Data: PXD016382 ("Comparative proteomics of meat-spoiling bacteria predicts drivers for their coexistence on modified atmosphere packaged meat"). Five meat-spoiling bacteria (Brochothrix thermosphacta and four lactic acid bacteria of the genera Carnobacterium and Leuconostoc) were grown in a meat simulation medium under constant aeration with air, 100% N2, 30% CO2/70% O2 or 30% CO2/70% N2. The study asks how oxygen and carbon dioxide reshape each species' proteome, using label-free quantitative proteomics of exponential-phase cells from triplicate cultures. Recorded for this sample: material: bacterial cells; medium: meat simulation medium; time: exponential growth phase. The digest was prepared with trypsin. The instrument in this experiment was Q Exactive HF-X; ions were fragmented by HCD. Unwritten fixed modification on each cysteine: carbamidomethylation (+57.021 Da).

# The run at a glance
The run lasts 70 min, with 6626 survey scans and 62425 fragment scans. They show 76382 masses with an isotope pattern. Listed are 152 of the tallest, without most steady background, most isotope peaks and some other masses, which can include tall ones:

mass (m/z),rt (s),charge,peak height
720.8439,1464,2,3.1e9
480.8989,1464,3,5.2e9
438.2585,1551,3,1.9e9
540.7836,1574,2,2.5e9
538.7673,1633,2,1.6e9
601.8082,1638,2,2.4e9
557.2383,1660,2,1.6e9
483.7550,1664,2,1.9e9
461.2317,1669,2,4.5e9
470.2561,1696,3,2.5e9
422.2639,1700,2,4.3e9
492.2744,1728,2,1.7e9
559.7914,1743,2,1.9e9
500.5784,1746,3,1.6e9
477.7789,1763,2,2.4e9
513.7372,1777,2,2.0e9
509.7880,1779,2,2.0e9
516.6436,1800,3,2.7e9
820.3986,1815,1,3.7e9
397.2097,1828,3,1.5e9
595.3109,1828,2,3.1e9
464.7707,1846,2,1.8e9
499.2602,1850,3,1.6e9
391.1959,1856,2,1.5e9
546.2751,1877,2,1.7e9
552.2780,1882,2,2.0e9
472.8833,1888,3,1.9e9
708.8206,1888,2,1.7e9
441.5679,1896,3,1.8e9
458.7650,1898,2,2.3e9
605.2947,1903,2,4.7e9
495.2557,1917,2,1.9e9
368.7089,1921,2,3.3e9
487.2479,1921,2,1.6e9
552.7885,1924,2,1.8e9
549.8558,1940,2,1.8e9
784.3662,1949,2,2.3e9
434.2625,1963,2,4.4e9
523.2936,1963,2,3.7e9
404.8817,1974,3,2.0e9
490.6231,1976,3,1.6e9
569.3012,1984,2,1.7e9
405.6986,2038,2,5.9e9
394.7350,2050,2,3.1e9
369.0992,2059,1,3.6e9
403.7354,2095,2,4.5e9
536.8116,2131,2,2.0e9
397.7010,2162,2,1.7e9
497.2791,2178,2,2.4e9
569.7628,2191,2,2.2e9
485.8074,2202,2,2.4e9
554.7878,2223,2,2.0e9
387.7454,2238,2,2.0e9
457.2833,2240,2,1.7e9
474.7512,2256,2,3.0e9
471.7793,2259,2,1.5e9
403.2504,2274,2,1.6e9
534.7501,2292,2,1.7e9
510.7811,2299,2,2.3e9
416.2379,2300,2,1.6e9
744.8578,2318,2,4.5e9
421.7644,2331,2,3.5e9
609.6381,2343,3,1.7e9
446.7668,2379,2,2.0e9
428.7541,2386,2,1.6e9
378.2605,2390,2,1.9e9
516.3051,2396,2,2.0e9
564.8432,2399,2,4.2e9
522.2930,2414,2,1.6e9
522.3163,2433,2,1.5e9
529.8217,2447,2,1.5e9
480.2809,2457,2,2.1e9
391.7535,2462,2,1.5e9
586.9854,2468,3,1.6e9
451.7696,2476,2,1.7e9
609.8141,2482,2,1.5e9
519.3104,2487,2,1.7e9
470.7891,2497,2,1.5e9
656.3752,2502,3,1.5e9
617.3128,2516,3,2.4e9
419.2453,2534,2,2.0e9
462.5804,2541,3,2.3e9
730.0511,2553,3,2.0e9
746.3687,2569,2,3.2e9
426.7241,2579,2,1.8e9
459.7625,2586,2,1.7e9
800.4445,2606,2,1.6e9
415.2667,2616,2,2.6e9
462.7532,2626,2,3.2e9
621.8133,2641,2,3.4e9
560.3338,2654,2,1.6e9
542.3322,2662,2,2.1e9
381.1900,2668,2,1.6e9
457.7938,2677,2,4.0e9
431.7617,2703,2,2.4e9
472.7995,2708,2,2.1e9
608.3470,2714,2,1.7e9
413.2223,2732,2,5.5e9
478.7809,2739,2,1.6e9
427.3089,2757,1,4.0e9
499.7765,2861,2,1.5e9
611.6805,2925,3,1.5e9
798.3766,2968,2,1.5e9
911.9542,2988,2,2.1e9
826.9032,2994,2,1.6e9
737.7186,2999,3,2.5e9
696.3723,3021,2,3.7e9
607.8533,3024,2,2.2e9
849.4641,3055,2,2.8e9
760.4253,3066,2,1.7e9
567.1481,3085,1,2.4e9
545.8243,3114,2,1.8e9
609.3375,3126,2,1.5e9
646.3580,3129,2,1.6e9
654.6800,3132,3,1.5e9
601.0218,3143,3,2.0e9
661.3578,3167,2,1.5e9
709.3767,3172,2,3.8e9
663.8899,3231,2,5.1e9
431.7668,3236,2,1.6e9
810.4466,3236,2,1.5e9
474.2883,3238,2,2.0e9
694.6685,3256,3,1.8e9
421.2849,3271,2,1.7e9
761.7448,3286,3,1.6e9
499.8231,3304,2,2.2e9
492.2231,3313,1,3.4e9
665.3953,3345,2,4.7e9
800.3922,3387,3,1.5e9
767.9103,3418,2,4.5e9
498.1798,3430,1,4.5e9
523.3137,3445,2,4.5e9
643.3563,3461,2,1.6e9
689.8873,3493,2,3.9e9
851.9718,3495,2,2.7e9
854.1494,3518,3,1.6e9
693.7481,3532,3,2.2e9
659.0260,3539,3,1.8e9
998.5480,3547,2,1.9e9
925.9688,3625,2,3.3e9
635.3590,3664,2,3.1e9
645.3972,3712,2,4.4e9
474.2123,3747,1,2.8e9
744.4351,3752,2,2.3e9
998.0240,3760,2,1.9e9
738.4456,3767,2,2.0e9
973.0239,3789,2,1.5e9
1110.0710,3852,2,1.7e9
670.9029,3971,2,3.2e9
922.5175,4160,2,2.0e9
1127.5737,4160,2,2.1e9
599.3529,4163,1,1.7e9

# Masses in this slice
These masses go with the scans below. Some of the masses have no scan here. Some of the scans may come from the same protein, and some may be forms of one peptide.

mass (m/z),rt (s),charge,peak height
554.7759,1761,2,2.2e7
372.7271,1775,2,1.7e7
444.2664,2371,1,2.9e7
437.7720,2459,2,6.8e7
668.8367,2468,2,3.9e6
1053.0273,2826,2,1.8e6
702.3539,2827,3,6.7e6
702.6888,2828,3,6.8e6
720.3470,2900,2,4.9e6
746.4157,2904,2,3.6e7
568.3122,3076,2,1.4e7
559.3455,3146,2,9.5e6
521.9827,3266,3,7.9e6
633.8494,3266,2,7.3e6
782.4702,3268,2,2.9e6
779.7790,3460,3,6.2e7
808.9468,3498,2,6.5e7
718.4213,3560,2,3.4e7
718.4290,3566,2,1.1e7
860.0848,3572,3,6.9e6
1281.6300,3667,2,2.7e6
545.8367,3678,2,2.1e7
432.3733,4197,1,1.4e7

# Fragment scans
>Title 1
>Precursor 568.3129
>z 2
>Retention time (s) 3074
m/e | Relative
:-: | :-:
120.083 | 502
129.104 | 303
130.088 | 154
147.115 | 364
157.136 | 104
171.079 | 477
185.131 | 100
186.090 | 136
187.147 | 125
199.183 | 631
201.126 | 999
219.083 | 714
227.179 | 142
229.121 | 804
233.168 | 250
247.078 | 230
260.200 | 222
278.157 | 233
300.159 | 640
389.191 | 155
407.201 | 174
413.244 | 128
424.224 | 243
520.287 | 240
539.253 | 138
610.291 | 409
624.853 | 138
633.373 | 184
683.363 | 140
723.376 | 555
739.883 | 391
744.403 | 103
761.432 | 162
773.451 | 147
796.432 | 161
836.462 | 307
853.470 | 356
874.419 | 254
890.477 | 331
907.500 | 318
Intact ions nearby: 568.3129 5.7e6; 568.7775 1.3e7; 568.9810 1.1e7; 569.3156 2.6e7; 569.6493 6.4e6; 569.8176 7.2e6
Explained peaks: 147.12 is y(1) +K | 424.22 is y(4) +GGY | 539.25 is y(5) +D | 610.29 is y(6) +A | 723.38 is y(7) +L | 836.46 is y(8) +L | 907.50 is y(9) +A | 229.12 is b(2) +DL | 300.16 is b(3) +A | 413.24 is b(4) +L | 129.10 is y(1)-18 | 130.09 is y(1)-17 | 407.20 is y(4)-17 | 890.48 is y(9)-17 | 201.13 is a(2) | 157.14 is internal-LA-28 | 185.13 is internal-LA | 199.18 is internal-LL-28 | 227.18 is internal-LL
Peptide: DLALLADGGYK
Certainty: 0.99
Runners-up: n/a
From: 23S rRNA (Uracil(1939)-C(5))-methyltransferase RlmD (rlmD, A0AAW9JQC8)

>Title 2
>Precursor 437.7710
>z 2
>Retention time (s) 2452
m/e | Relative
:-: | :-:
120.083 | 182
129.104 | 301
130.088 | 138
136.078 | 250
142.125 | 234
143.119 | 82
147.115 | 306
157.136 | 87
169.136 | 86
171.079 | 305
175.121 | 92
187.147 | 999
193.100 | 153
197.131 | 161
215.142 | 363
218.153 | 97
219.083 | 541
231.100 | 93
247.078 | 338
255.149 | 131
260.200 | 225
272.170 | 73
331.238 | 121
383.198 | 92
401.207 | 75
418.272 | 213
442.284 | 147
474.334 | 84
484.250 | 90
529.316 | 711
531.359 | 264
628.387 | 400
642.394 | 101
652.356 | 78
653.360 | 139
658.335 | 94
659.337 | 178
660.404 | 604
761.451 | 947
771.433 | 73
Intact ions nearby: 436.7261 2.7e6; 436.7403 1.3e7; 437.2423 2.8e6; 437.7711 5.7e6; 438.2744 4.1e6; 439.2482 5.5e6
Explained peaks: 147.12 is y(1) +K | 260.20 is y(2) +L | 331.24 is y(3) +A | 418.27 is y(4) +S | 531.36 is y(5) +L | 660.40 is y(6) +E | 761.45 is y(7) +T | 215.14 is b(2) +IT | 129.10 is y(1)-18 | 130.09 is y(1)-17 | 642.39 is y(6)-18 | 197.13 is b(2)-18 | 187.15 is a(2) | 231.10 is internal-TE | 401.21 is internal-ELSA
Peptide: ITELSALK
Certainty: 0.99
Runners-up: n/a
From: Ribulose-phosphate 3-epimerase (rpe, A0AAW9K3K8)

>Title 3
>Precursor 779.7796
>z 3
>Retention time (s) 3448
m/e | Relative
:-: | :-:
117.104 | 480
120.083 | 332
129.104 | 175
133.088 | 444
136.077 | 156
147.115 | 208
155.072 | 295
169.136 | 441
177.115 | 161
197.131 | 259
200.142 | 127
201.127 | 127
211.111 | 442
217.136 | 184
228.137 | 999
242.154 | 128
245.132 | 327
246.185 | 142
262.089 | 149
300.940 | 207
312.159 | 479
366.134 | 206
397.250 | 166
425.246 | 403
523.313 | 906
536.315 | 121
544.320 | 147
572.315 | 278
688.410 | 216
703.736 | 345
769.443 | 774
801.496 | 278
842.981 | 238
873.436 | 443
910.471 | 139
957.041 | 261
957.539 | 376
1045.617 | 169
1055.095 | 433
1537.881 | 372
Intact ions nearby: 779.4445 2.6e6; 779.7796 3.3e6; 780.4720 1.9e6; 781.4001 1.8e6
Explained peaks: 147.12 is y(1) +K | 246.19 is y(2) +V | 1537.88 is y(14) | 769.44 is y(14)^2 | 842.98 is y(15)^2 +F | 957.04 is y(17)^2 +DL | 1055.10 is y(19)^2 +PV | 703.74 is y(19)^3 | 228.14 is b(2) +VQ | 129.10 is y(1)-18 | 211.11 is b(2)-17 | 200.14 is a(2) | 312.16 is internal-PVD | 425.25 is internal-PVDL | 572.32 is internal-PVDLF | 120.08 is immonium F | 957.54 is y(17)^2 isotope
Peptide: VQPVDLFPQTSHVESVTLLVK with an M+1 precursor
Certainty: 0.90
Runners-up: n/a
From: 23S rRNA (Uracil(1939)-C(5))-methyltransferase RlmD (rlmD, A0AAW9JQC8)

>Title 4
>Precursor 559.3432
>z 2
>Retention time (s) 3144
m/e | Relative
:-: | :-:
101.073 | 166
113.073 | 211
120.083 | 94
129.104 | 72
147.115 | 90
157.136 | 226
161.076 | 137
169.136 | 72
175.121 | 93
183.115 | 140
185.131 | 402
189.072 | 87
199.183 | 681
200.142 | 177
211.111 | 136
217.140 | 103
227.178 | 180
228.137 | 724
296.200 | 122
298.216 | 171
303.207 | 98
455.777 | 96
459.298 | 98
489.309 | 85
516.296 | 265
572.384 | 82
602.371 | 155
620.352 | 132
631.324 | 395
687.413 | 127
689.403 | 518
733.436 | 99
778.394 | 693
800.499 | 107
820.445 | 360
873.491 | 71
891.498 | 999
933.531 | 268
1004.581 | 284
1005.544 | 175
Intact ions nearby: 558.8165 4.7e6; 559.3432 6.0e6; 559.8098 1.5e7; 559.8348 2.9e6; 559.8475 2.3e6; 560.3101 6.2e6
Explained peaks: 147.12 is y(1) +K | 303.21 is y(3) +GV | 489.31 is y(5) +SV | 620.35 is y(6) +M | 733.44 is y(7) +L | 227.18 is b(2) +IL | 129.10 is y(1)-18 | 873.49 is y(9)-18 | 199.18 is a(2)
Peptide: ILGTLMSVGVK
Certainty: 0.99
Runners-up: n/a
From: RNA-binding protein (RAK27_15945, A0AAW9JZS2)
Another precursor seems to contribute: GMQLDLGAIAK (2+), giving 189.07 is b(2) | 459.30 is y(5) | 572.38 is y(6) | 687.41 is y(7) | 800.50 is y(8)

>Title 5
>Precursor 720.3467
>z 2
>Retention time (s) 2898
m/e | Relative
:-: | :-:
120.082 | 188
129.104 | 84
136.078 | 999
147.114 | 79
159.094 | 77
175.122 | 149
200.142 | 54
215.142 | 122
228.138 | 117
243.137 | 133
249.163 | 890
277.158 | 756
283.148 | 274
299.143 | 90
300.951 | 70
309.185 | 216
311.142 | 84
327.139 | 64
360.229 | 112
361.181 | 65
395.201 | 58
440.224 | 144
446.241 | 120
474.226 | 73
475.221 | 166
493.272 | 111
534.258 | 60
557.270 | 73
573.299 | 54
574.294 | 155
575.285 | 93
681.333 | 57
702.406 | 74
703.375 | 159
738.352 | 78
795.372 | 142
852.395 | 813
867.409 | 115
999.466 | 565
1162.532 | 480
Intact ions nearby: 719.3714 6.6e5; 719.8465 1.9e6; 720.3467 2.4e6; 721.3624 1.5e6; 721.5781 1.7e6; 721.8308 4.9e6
Explained peaks: 175.12 is y(1) +R | 446.24 is y(4) +AAE | 575.29 is y(5) +E | 738.35 is y(6) +Y | 795.37 is y(7) +G | 852.40 is y(8) +G | 999.47 is y(9) +F | 1162.53 is y(10) +Y | 277.16 is b(2) +LY | 440.22 is b(3) +Y | 557.27 is y(5)-18 | 249.16 is a(2) | 283.15 is internal-YF-28 | 299.14 is internal-YY-28 | 311.14 is internal-YF | 327.14 is internal-YY | 120.08 is immonium F | 136.08 is immonium Y
Peptide: LYYFGGYEAAER with an M+1 precursor
Certainty: 0.99
Runners-up: n/a
From: RNA-binding protein (RAK27_15945, A0AAW9JZS2)

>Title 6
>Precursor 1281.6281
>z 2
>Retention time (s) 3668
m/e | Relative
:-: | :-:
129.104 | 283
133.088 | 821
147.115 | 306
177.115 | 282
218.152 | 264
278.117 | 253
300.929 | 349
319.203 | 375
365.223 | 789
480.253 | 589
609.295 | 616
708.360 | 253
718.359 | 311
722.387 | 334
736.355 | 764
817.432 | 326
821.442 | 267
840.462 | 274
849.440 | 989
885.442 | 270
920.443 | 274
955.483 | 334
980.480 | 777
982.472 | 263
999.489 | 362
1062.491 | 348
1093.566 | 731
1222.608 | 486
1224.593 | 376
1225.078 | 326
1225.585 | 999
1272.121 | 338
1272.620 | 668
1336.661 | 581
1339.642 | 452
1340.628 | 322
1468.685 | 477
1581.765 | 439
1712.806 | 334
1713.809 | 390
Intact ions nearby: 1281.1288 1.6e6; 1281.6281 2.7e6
Explained peaks: 147.12 is y(1) +K | 218.15 is y(2) +A | 365.22 is y(3) +F | 480.25 is y(4) +D | 609.30 is y(5) +E | 722.39 is y(6) +I | 885.44 is y(7) +Y | 999.49 is y(8) +N | 1225.59 is y(10) +PE | 1339.64 is y(11) +N | 1468.69 is y(12) +E | 1581.77 is y(13) +I | 1712.81 is y(14) +M | 1224.59 is y(20)^2 | 736.36 is b(6) | 849.44 is b(7) +L | 980.48 is b(8) +M | 1093.57 is b(9) +I | 1222.61 is b(10) +E | 1336.66 is b(11) +N | 920.44 is b(15)^2 | 129.10 is y(1)-18 | 982.47 is y(8)-17 | 708.36 is b(12)-18^2 | 821.44 is a(7) | 1272.12 is precursor-18^2 | 1272.62 is precursor-17^2 | 278.12 is internal-NY | 1713.81 is y(14) isotope
Peptide: LPLDCHLMIENPENYIEDFAK with an M+1 precursor
Certainty: 0.99
Runners-up: n/a
From: Ribulose-phosphate 3-epimerase (rpe, A0AAW9K3K8)

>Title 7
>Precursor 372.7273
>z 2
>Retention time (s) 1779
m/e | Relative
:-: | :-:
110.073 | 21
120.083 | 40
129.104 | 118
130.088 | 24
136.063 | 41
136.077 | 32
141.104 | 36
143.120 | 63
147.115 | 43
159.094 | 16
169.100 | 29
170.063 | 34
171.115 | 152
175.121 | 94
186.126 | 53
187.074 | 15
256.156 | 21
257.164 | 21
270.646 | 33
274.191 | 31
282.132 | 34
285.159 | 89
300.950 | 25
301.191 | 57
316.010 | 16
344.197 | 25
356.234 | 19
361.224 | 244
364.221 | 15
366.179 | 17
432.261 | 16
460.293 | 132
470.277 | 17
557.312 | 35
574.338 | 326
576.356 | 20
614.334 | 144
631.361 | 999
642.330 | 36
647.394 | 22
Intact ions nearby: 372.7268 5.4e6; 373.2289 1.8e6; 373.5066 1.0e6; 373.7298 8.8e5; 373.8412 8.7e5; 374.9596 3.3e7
Explained peaks: 175.12 is y(1) +R | 274.19 is y(2) +V | 361.22 is y(3) +S | 460.29 is y(4) +V | 574.34 is y(5) +N | 631.36 is y(6) +G | 171.12 is b(2) +IG | 285.16 is b(3) +N | 344.20 is y(3)-17 | 557.31 is y(5)-17 | 614.33 is y(6)-17 | 143.12 is a(2) | 257.16 is a(3)
Peptide: IGNVSVR
Certainty: 0.99
Runners-up: n/a
From: RNA-binding protein (RAK27_15945, A0AAW9JZS2)

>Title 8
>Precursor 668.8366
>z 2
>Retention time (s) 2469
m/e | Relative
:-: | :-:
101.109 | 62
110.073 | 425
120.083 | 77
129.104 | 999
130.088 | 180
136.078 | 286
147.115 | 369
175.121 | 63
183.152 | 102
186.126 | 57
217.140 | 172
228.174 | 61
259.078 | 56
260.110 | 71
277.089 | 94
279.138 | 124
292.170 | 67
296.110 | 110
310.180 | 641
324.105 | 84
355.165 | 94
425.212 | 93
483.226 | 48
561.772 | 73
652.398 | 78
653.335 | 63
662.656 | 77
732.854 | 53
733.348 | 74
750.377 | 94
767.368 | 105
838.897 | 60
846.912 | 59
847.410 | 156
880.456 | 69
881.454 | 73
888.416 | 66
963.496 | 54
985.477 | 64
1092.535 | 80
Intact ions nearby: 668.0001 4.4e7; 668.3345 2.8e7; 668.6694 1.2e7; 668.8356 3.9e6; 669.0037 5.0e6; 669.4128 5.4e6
Explained peaks: 175.12 is y(1) +R | 750.38 is y(5) | 963.50 is y(7) +NV | 1092.54 is y(8) +E | 733.35 is y(5)-17 | 217.14 is a(2) | 110.07 is immonium H | 120.08 is immonium F | 136.08 is immonium Y
Peptide: MIENVYQHFR
Certainty: 0.90
Runners-up: n/a
From: RNA-binding protein (RAK27_15945, A0AAW9JZS2)

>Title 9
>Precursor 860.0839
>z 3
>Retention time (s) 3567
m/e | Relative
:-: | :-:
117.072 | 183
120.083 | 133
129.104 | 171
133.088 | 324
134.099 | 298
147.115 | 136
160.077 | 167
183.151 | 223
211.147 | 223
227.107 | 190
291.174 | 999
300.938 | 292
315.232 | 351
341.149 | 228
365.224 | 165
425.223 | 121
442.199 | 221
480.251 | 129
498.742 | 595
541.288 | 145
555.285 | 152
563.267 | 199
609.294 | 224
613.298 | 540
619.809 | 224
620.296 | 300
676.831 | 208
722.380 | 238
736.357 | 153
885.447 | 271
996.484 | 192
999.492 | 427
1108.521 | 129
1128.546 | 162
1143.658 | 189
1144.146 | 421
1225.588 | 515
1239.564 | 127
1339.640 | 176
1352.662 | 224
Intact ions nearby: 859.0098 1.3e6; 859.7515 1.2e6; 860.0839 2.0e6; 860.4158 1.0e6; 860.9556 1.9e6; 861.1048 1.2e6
Explained peaks: 147.12 is y(1) +K | 365.22 is y(3) +FA | 480.25 is y(4) +D | 609.29 is y(5) +E | 722.38 is y(6) +I | 885.45 is y(7) +Y | 999.49 is y(8) +N | 1128.55 is y(9) +E | 1225.59 is y(10) +P | 613.30 is y(10)^2 | 1339.64 is y(11) +N | 211.15 is b(2) +LP | 736.36 is b(6) | 425.22 is b(7)^2 +L | 996.48 is b(8) +M[+15.9949] | 498.74 is b(8)^2 | 555.29 is b(9)^2 +I | 619.81 is b(10)^2 +E | 1352.66 is b(11) +N | 676.83 is b(11)^2 | 129.10 is y(1)-18 | 183.15 is a(2) | 227.11 is internal-PE | 341.15 is internal-ENP | 120.08 is immonium F
Peptide: LPLDCHLM[+15.9949]IENPENYIEDFAK with an M+1 precursor
Certainty: 0.99
Runners-up: n/a
From: Ribulose-phosphate 3-epimerase (rpe, A0AAW9K3K8)

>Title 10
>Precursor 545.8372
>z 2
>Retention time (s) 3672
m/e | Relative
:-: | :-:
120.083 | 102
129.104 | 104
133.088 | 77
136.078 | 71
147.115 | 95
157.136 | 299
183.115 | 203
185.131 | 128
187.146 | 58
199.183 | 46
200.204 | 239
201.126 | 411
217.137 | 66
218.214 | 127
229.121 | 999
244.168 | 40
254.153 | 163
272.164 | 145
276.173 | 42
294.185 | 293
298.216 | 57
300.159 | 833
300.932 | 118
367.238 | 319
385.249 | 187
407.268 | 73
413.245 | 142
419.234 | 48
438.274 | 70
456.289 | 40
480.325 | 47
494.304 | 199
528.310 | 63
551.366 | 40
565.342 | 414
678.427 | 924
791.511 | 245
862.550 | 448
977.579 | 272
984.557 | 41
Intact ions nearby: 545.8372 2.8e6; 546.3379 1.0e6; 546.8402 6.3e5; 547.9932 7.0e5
Explained peaks: 147.12 is y(1) +K | 294.19 is y(2) +F | 407.27 is y(3) +I | 494.30 is y(4) +S | 565.34 is y(5) +A | 678.43 is y(6) +I | 791.51 is y(7) +I | 862.55 is y(8) +A | 977.58 is y(9) +D | 229.12 is b(2) +LD | 300.16 is b(3) +A | 413.25 is b(4) +I | 129.10 is y(1)-18 | 276.17 is y(2)-18 | 201.13 is a(2) | 272.16 is a(3) | 385.25 is a(4) | 157.14 is internal-AI-28 | 185.13 is internal-AI | 298.22 is internal-AII | 419.23 is internal-ASIF | 120.08 is immonium F
Peptide: LDAIIASIFK
Certainty: 0.99
Runners-up: n/a
From: RNA-binding protein (RAK27_15945, A0AAW9JZS2)

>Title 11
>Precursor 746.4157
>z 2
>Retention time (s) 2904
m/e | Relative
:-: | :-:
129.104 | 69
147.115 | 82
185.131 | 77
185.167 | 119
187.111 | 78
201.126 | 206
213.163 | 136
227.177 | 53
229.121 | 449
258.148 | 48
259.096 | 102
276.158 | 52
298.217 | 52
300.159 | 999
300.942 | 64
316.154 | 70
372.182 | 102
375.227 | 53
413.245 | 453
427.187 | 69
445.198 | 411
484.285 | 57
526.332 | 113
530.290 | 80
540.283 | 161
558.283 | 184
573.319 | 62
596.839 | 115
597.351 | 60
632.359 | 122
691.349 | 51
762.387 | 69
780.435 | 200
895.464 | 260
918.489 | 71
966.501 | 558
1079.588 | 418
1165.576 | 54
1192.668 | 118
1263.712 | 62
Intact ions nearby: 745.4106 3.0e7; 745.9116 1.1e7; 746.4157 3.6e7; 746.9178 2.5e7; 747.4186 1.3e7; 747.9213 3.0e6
Compared with scan 1, this peptide measures about 356.21 Da heavier. Shared peaks include scan 1's b(2), b(3), b(4) and y(1). Shifted by that mass: scan 1's y(4) to 780.44 (y(7) here), y(5) to 895.46 (y(8) here), y(6) to 966.50 (y(9) here), y(7) to 1079.59 (y(10) here), y(8) to 1192.67 (y(11) here).
Explained peaks: 147.12 is y(1) +K | 276.16 is y(2) +E | 375.23 is y(3) +V | 780.44 is y(7) | 895.46 is y(8) +D | 966.50 is y(9) +A | 1079.59 is y(10) +L | 1192.67 is y(11) +L | 596.84 is y(11)^2 | 1263.71 is y(12) +A | 632.36 is y(12)^2 | 229.12 is b(2) +DL | 300.16 is b(3) +A | 413.25 is b(4) +L | 526.33 is b(5) +L | 129.10 is y(1)-18 | 258.15 is y(2)-18 | 201.13 is a(2) | 185.13 is internal-LA | 227.18 is internal-LL | 298.22 is internal-LAL
Peptide: DLALLADGGYKVEK
Certainty: 0.99
Runners-up: n/a
From: 23S rRNA (Uracil(1939)-C(5))-methyltransferase RlmD (rlmD, A0AAW9JQC8)

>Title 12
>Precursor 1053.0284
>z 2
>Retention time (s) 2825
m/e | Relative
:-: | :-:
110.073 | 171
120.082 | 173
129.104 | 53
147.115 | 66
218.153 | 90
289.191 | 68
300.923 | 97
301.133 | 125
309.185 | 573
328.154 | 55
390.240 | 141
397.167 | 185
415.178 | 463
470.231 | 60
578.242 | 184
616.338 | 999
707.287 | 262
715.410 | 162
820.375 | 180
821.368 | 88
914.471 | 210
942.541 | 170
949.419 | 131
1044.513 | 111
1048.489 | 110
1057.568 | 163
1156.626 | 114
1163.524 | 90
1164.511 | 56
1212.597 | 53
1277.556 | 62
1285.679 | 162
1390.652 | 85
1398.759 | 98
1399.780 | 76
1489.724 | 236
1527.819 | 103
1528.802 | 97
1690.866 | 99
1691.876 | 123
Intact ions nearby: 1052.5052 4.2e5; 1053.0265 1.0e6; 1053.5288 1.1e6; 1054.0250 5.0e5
Explained peaks: 147.12 is y(1) +K | 218.15 is y(2) +A | 289.19 is y(3) +A | 390.24 is y(4) +T | 616.34 is y(6) +PE | 715.41 is y(7) +V | 942.54 is y(10) +GGI | 1057.57 is y(11) +D | 1156.63 is y(12) +V | 1285.68 is y(13) +E | 1398.76 is y(14) +I | 1527.82 is y(15) +E | 1690.87 is y(16) +Y | 914.47 is y(17)^2 +H | 415.18 is b(3) +NYH | 578.24 is b(4) +Y | 707.29 is b(5) +E | 820.38 is b(6) +I | 949.42 is b(7) +E | 1048.49 is b(8) +V | 1163.52 is b(9) +D | 1277.56 is b(11) +GG | 1390.65 is b(12) +I | 1489.72 is b(13) +V | 129.10 is y(1)-18 | 397.17 is b(3)-18 | 1044.51 is precursor-17^2 | 301.13 is internal-YH | 328.15 is internal-PET | 470.23 is internal-PETAA | 110.07 is immonium H | 1691.88 is y(16) isotope
Peptide: NYHYEIEVDGGIVPETAAK
Certainty: 0.99
Runners-up: n/a
From: Ribulose-phosphate 3-epimerase (rpe, A0AAW9K3K8)

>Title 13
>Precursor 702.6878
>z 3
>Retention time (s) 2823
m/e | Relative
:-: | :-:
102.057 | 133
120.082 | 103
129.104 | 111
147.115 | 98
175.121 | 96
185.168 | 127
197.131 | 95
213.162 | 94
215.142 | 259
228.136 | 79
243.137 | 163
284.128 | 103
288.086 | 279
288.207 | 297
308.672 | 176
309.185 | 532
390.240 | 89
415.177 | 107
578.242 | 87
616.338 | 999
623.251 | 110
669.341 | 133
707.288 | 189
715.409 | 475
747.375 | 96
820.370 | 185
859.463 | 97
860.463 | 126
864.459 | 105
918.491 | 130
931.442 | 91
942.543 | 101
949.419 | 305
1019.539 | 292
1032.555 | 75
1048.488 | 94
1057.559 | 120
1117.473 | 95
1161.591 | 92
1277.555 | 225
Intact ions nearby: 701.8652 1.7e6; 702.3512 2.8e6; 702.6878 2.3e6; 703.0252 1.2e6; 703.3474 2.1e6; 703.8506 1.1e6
Explained peaks: 147.12 is y(1) +K | 390.24 is y(4) +TAA | 616.34 is y(6) +PE | 308.67 is y(6)^2 | 715.41 is y(7) +V | 942.54 is y(10) +GGI | 1057.56 is y(11) +D | 415.18 is b(3) +NYH | 578.24 is b(4) +Y | 707.29 is b(5) +E | 820.37 is b(6) +I | 949.42 is b(7) +E | 1048.49 is b(8) +V | 1277.56 is b(11) +DGG | 129.10 is y(1)-18 | 185.17 is internal-IV-28 | 197.13 is internal-VP | 213.16 is internal-IV | 215.14 is internal-EI-28 | 228.14 is internal-GGI | 243.14 is internal-EI | 102.06 is immonium E
Peptide: NYHYEIEVDGGIVPETAAK with an M+1 precursor
Certainty: 0.99
Runners-up: n/a
From: Ribulose-phosphate 3-epimerase (rpe, A0AAW9K3K8)

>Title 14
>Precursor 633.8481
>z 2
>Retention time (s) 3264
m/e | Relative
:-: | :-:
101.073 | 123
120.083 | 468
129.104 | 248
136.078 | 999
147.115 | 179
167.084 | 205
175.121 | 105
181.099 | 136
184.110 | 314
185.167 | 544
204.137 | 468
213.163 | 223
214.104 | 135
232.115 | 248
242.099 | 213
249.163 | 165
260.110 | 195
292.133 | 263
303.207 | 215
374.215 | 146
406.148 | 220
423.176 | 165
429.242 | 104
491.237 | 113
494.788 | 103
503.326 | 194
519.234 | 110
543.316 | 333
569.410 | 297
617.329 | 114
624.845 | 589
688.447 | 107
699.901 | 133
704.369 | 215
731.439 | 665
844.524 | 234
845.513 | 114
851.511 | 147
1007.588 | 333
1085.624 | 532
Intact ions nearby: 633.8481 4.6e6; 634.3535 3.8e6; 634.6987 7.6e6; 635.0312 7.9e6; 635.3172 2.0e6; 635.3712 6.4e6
Explained peaks: 147.12 is y(1) +K | 204.14 is y(2) +G | 303.21 is y(3) +V | 503.33 is y(5) +SL | 731.44 is y(7) +VE | 844.52 is y(8) +I | 1007.59 is y(9) +Y | 260.11 is b(2) +QM | 423.18 is b(3) +Y | 129.10 is y(1)-18 | 242.10 is b(2)-18 | 406.15 is b(3)-17 | 519.23 is b(4)-17 | 101.07 is a(1) | 232.12 is a(2) | 624.85 is precursor-18^2 | 185.17 is internal-IV-28 | 213.16 is internal-IV | 429.24 is internal-IVES | 136.08 is immonium Y
Peptide: QMYIVESLVGK
Certainty: 0.99
Runners-up: n/a
From: RNA-binding protein (RAK27_15945, A0AAW9JZS2)

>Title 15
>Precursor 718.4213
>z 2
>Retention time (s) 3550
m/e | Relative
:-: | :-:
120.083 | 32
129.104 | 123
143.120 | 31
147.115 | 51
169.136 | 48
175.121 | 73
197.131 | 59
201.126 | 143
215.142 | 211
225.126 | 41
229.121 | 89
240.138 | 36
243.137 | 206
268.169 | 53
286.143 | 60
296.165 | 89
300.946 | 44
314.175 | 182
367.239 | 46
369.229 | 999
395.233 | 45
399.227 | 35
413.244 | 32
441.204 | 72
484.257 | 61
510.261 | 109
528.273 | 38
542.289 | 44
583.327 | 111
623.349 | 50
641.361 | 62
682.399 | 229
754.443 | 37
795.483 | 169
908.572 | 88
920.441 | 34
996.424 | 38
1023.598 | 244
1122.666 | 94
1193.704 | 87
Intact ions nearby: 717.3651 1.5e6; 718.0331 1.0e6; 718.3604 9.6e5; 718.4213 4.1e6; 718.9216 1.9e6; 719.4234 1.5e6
Explained peaks: 175.12 is y(1) +R | 369.23 is y(3) +PP | 484.26 is y(4) +D | 583.33 is y(5) +V | 682.40 is y(6) +V | 795.48 is y(7) +L | 908.57 is y(8) +L | 1023.60 is y(9) +D | 1122.67 is y(10) +V | 1193.70 is y(11) +A | 243.14 is b(2) +EL | 314.18 is b(3) +A | 413.24 is b(4) +V | 528.27 is b(5) +D | 641.36 is b(6) +L | 754.44 is b(7) +L | 225.13 is b(2)-18 | 296.17 is b(3)-18 | 395.23 is b(4)-18 | 510.26 is b(5)-18 | 623.35 is b(6)-18 | 215.14 is a(2) | 201.13 is internal-DL-28 | 229.12 is internal-DL | 286.14 is internal-AVD | 399.23 is internal-LAVD
Peptide: ELAVDLLVVDPPR
Certainty: 0.99
Runners-up: n/a
From: 23S rRNA (Uracil(1939)-C(5))-methyltransferase RlmD (rlmD, A0AAW9JQC8)

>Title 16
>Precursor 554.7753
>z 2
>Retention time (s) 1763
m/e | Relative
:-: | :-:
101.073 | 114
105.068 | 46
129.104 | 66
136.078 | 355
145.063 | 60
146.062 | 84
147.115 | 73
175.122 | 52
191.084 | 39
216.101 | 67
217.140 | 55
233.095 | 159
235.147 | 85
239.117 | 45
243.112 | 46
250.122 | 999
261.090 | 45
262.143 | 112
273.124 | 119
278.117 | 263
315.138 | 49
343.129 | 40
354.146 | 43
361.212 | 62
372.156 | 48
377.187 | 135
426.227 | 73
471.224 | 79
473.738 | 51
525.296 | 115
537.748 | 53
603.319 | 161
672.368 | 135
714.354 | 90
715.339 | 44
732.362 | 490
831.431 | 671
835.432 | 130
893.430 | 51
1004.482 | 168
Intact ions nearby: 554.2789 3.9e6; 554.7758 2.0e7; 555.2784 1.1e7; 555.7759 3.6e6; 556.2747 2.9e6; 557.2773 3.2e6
Explained peaks: 147.12 is y(1) +K | 262.14 is y(2) +D | 361.21 is y(3) +V | 603.32 is y(5) +NQ | 732.36 is y(6) +E | 831.43 is y(7) +V | 278.12 is b(2) +NY | 377.19 is b(3) +V | 129.10 is y(1)-18 | 714.35 is y(6)-18 | 715.34 is y(6)-17 | 261.09 is b(2)-17 | 250.12 is a(2) | 243.11 is internal-NQ | 354.15 is internal-ENQ-18 | 372.16 is internal-ENQ | 471.22 is internal-VENQ | 101.07 is immonium Q | 136.08 is immonium Y
Peptide: NYVENQVDK
Certainty: 0.99
Runners-up: n/a
From: RNA-binding protein (RAK27_15945, A0AAW9JZS2)

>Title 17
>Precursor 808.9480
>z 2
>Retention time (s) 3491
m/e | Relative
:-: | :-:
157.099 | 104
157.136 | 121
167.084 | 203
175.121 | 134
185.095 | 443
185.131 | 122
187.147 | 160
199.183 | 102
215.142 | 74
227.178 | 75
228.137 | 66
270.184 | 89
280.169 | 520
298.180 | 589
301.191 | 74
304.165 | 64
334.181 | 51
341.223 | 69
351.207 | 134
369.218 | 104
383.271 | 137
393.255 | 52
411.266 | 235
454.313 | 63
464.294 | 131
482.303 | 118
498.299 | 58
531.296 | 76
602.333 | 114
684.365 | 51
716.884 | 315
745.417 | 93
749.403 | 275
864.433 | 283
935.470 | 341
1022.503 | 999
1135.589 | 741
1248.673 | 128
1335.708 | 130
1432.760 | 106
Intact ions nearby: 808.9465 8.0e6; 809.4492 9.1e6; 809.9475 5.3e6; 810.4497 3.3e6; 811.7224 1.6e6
Explained peaks: 175.12 is y(1) +R | 304.17 is y(2) +E | 531.30 is y(4) +NL | 602.33 is y(5) +A | 749.40 is y(6) +F | 864.43 is y(7) +D | 935.47 is y(8) +A | 1022.50 is y(9) +S | 1135.59 is y(10) +L | 1248.67 is y(11) +I | 1335.71 is y(12) +S | 1432.76 is y(13) +P | 716.88 is y(13)^2 | 185.13 is b(2) +IA | 369.22 is b(4) +PS | 482.30 is b(5) +I | 351.21 is b(4)-18 | 464.29 is b(5)-18 | 157.14 is a(2) | 341.22 is a(4) | 157.10 is internal-PS-28 | 167.08 is internal-PS-18 | 185.10 is internal-PS | 199.18 is internal-IL-28 | 227.18 is internal-IL | 228.14 is internal-NL | 280.17 is internal-PSI-18 | 298.18 is internal-PSI | 411.27 is internal-PSIL | 498.30 is internal-PSILS
Peptide: IAPSILSADFANLER
Certainty: 0.99
Runners-up: n/a
From: Ribulose-phosphate 3-epimerase (rpe, A0AAW9K3K8)

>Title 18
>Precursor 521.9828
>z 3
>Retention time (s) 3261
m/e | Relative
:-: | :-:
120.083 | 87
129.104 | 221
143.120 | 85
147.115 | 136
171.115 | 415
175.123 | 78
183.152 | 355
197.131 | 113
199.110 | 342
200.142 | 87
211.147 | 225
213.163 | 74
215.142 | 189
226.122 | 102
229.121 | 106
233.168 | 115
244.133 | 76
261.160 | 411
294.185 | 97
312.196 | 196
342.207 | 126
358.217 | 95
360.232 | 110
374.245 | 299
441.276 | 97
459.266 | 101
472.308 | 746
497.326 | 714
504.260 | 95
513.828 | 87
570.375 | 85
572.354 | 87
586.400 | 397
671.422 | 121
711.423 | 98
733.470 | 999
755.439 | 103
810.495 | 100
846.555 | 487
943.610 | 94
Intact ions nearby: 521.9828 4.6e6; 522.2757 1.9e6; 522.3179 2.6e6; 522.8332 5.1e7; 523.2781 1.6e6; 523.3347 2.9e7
Against scan 15, this peptide measures about 128.10 Da heavier. Moved by the same mass: that scan's y(3) to 497.33 (y(4) here), y(5) to 711.42 (y(6) here), y(6) to 810.50 (y(7) here).
Explained peaks: 147.12 is y(1) +K | 497.33 is y(4) +PPR | 711.42 is y(6) +VD | 810.50 is y(7) +V | 129.10 is y(1)-18 | 215.14 is a(2)
Peptide: ELAVDLLVVDPPRK
Certainty: 0.90
Runners-up: n/a
From: 23S rRNA (Uracil(1939)-C(5))-methyltransferase RlmD (rlmD, A0AAW9JQC8)

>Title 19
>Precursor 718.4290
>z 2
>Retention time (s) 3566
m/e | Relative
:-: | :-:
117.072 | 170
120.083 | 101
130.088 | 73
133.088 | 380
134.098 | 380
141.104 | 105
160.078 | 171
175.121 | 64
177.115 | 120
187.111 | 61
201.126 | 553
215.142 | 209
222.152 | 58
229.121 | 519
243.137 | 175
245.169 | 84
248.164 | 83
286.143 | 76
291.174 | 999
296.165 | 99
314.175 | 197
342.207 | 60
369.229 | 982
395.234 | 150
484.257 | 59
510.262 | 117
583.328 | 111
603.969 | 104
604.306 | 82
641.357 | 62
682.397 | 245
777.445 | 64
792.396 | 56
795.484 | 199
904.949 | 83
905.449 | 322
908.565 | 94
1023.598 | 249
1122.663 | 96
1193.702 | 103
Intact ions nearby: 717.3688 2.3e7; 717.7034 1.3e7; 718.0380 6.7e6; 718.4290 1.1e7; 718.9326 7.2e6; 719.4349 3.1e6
The same precursor as scan 15 and at about the same time. Shared peaks include scan 15's y(4), y(5), y(6), y(7), y(8), y(9), y(10) and y(11).
Explained peaks: 175.12 is y(1) +R | 369.23 is y(3) +PP | 484.26 is y(4) +D | 583.33 is y(5) +V | 682.40 is y(6) +V | 795.48 is y(7) +L | 908.57 is y(8) +L | 1023.60 is y(9) +D | 1122.66 is y(10) +V | 1193.70 is y(11) +A | 243.14 is b(2) +EL | 314.18 is b(3) +A | 641.36 is b(6) +VDL | 296.17 is b(3)-18 | 395.23 is b(4)-18 | 510.26 is b(5)-18 | 215.14 is a(2) | 201.13 is internal-DL-28 | 229.12 is internal-DL | 286.14 is internal-AVD | 342.21 is internal-DLL
Peptide: ELAVDLLVVDPPR
Certainty: 0.90
Runners-up: n/a
From: 23S rRNA (Uracil(1939)-C(5))-methyltransferase RlmD (rlmD, A0AAW9JQC8)

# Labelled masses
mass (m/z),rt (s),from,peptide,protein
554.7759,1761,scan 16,NYVENQVDK,RNA-binding protein (A0AAW9JZS2)
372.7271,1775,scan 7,IGNVSVR,RNA-binding protein (A0AAW9JZS2)
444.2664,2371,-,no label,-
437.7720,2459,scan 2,ITELSALK,rpe
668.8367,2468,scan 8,MIENVYQHFR,RNA-binding protein (A0AAW9JZS2)
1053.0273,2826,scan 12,NYHYEIEVDGGIVPETAAK,rpe
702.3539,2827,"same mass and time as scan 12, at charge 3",NYHYEIEVDGGIVPETAAK,rpe
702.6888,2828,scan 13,NYHYEIEVDGGIVPETAAK with an M+1 precursor,rpe
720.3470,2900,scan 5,LYYFGGYEAAER with an M+1 precursor,RNA-binding protein (A0AAW9JZS2)
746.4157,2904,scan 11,DLALLADGGYKVEK,rlmD
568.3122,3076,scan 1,DLALLADGGYK,rlmD
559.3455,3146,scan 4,ILGTLMSVGVK,RNA-binding protein (A0AAW9JZS2)
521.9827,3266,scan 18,ELAVDLLVVDPPRK,rlmD
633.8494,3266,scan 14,QMYIVESLVGK,RNA-binding protein (A0AAW9JZS2)
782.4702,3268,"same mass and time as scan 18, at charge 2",ELAVDLLVVDPPRK,rlmD
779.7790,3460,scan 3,VQPVDLFPQTSHVESVTLLVK with an M+1 precursor,rlmD
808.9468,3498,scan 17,IAPSILSADFANLER,rpe
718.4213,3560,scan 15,ELAVDLLVVDPPR,rlmD
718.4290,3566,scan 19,ELAVDLLVVDPPR,rlmD
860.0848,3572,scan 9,LPLDCHLM[+15.9949]IENPENYIEDFAK with an M+1 precursor,rpe
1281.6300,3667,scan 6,LPLDCHLMIENPENYIEDFAK with an M+1 precursor,rpe
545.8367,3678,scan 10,LDAIIASIFK,RNA-binding protein (A0AAW9JZS2)
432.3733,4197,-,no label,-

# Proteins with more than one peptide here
- Scans 1, 3, 11, 15, 18 and 19: 5 peptides of 23S rRNA (Uracil(1939)-C(5))-methyltransferase RlmD (rlmD, A0AAW9JQC8). These scans cover residues 379-392 and 423-457 of its 458 residues.
- Scans 2, 6, 9, 12, 13 and 17: 4 peptides of Ribulose-phosphate 3-epimerase (rpe, A0AAW9K3K8). These scans cover residues 3-17, 59-79, 154-161 and 165-183 of its 216 residues.
- Scans 4, 5, 7, 8, 10, 14 and 16: 7 peptides of RNA-binding protein (RAK27_15945, A0AAW9JZS2). These scans cover residues 1-10, 43-53, 58-69, 107-117, 141-156 and 184-193 of its 259 residues.